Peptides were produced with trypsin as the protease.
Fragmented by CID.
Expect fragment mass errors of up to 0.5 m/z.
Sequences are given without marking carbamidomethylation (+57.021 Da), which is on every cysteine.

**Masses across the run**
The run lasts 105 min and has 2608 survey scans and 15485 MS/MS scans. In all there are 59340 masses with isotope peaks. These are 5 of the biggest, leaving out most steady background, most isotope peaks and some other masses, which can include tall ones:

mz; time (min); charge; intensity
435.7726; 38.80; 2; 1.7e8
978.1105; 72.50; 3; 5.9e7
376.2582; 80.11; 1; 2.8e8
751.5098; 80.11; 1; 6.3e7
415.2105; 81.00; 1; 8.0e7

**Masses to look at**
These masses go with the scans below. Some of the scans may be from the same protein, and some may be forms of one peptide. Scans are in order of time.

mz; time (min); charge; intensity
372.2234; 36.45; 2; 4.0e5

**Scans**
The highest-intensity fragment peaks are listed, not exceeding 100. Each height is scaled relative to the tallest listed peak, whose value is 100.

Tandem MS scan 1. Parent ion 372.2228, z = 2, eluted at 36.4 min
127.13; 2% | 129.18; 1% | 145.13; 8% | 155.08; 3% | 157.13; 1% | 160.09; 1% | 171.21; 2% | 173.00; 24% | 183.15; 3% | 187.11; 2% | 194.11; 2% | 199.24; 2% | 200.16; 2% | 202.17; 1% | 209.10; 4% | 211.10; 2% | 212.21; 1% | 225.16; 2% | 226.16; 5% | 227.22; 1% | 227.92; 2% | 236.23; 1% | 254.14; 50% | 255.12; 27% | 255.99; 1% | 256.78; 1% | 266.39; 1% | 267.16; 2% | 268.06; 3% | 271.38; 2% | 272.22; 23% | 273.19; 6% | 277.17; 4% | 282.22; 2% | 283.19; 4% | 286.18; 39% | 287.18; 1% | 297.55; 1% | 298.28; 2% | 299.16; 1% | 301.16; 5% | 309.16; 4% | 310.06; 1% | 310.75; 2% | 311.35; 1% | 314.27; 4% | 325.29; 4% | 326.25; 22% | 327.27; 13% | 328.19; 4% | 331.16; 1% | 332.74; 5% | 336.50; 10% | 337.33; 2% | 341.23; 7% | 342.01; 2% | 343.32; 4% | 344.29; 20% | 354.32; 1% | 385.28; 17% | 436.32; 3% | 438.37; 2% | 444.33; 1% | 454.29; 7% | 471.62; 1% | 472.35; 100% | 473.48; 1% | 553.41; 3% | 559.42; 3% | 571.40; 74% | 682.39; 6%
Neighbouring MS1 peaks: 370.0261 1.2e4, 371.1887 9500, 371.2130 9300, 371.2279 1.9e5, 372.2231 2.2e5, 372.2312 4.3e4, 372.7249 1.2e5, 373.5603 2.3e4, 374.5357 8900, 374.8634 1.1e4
Fragment matches:
m/z 472.35: y4
m/z 171.21: b2 +GL
m/z 385.28: b4 +TL
m/z 341.23: y3-H2O
m/z 254.14: b3-H2O or y2-H2O
m/z 272.22: b3 or y2
m/z 473.48: y4 13C
Proposed peptide: GLTLSPR, less likely / ISASLPR, less likely / ATSVLPR, less likely
From: RCG28631 (rCG_28631, A6HWM2, Rattus norvegicus), if the peptide is right

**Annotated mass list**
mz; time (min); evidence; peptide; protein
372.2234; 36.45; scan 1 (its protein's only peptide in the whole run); GLTLSPR (only a guess); RCG28631 (A6HWM2), if the peptide is right (rests on one peptide)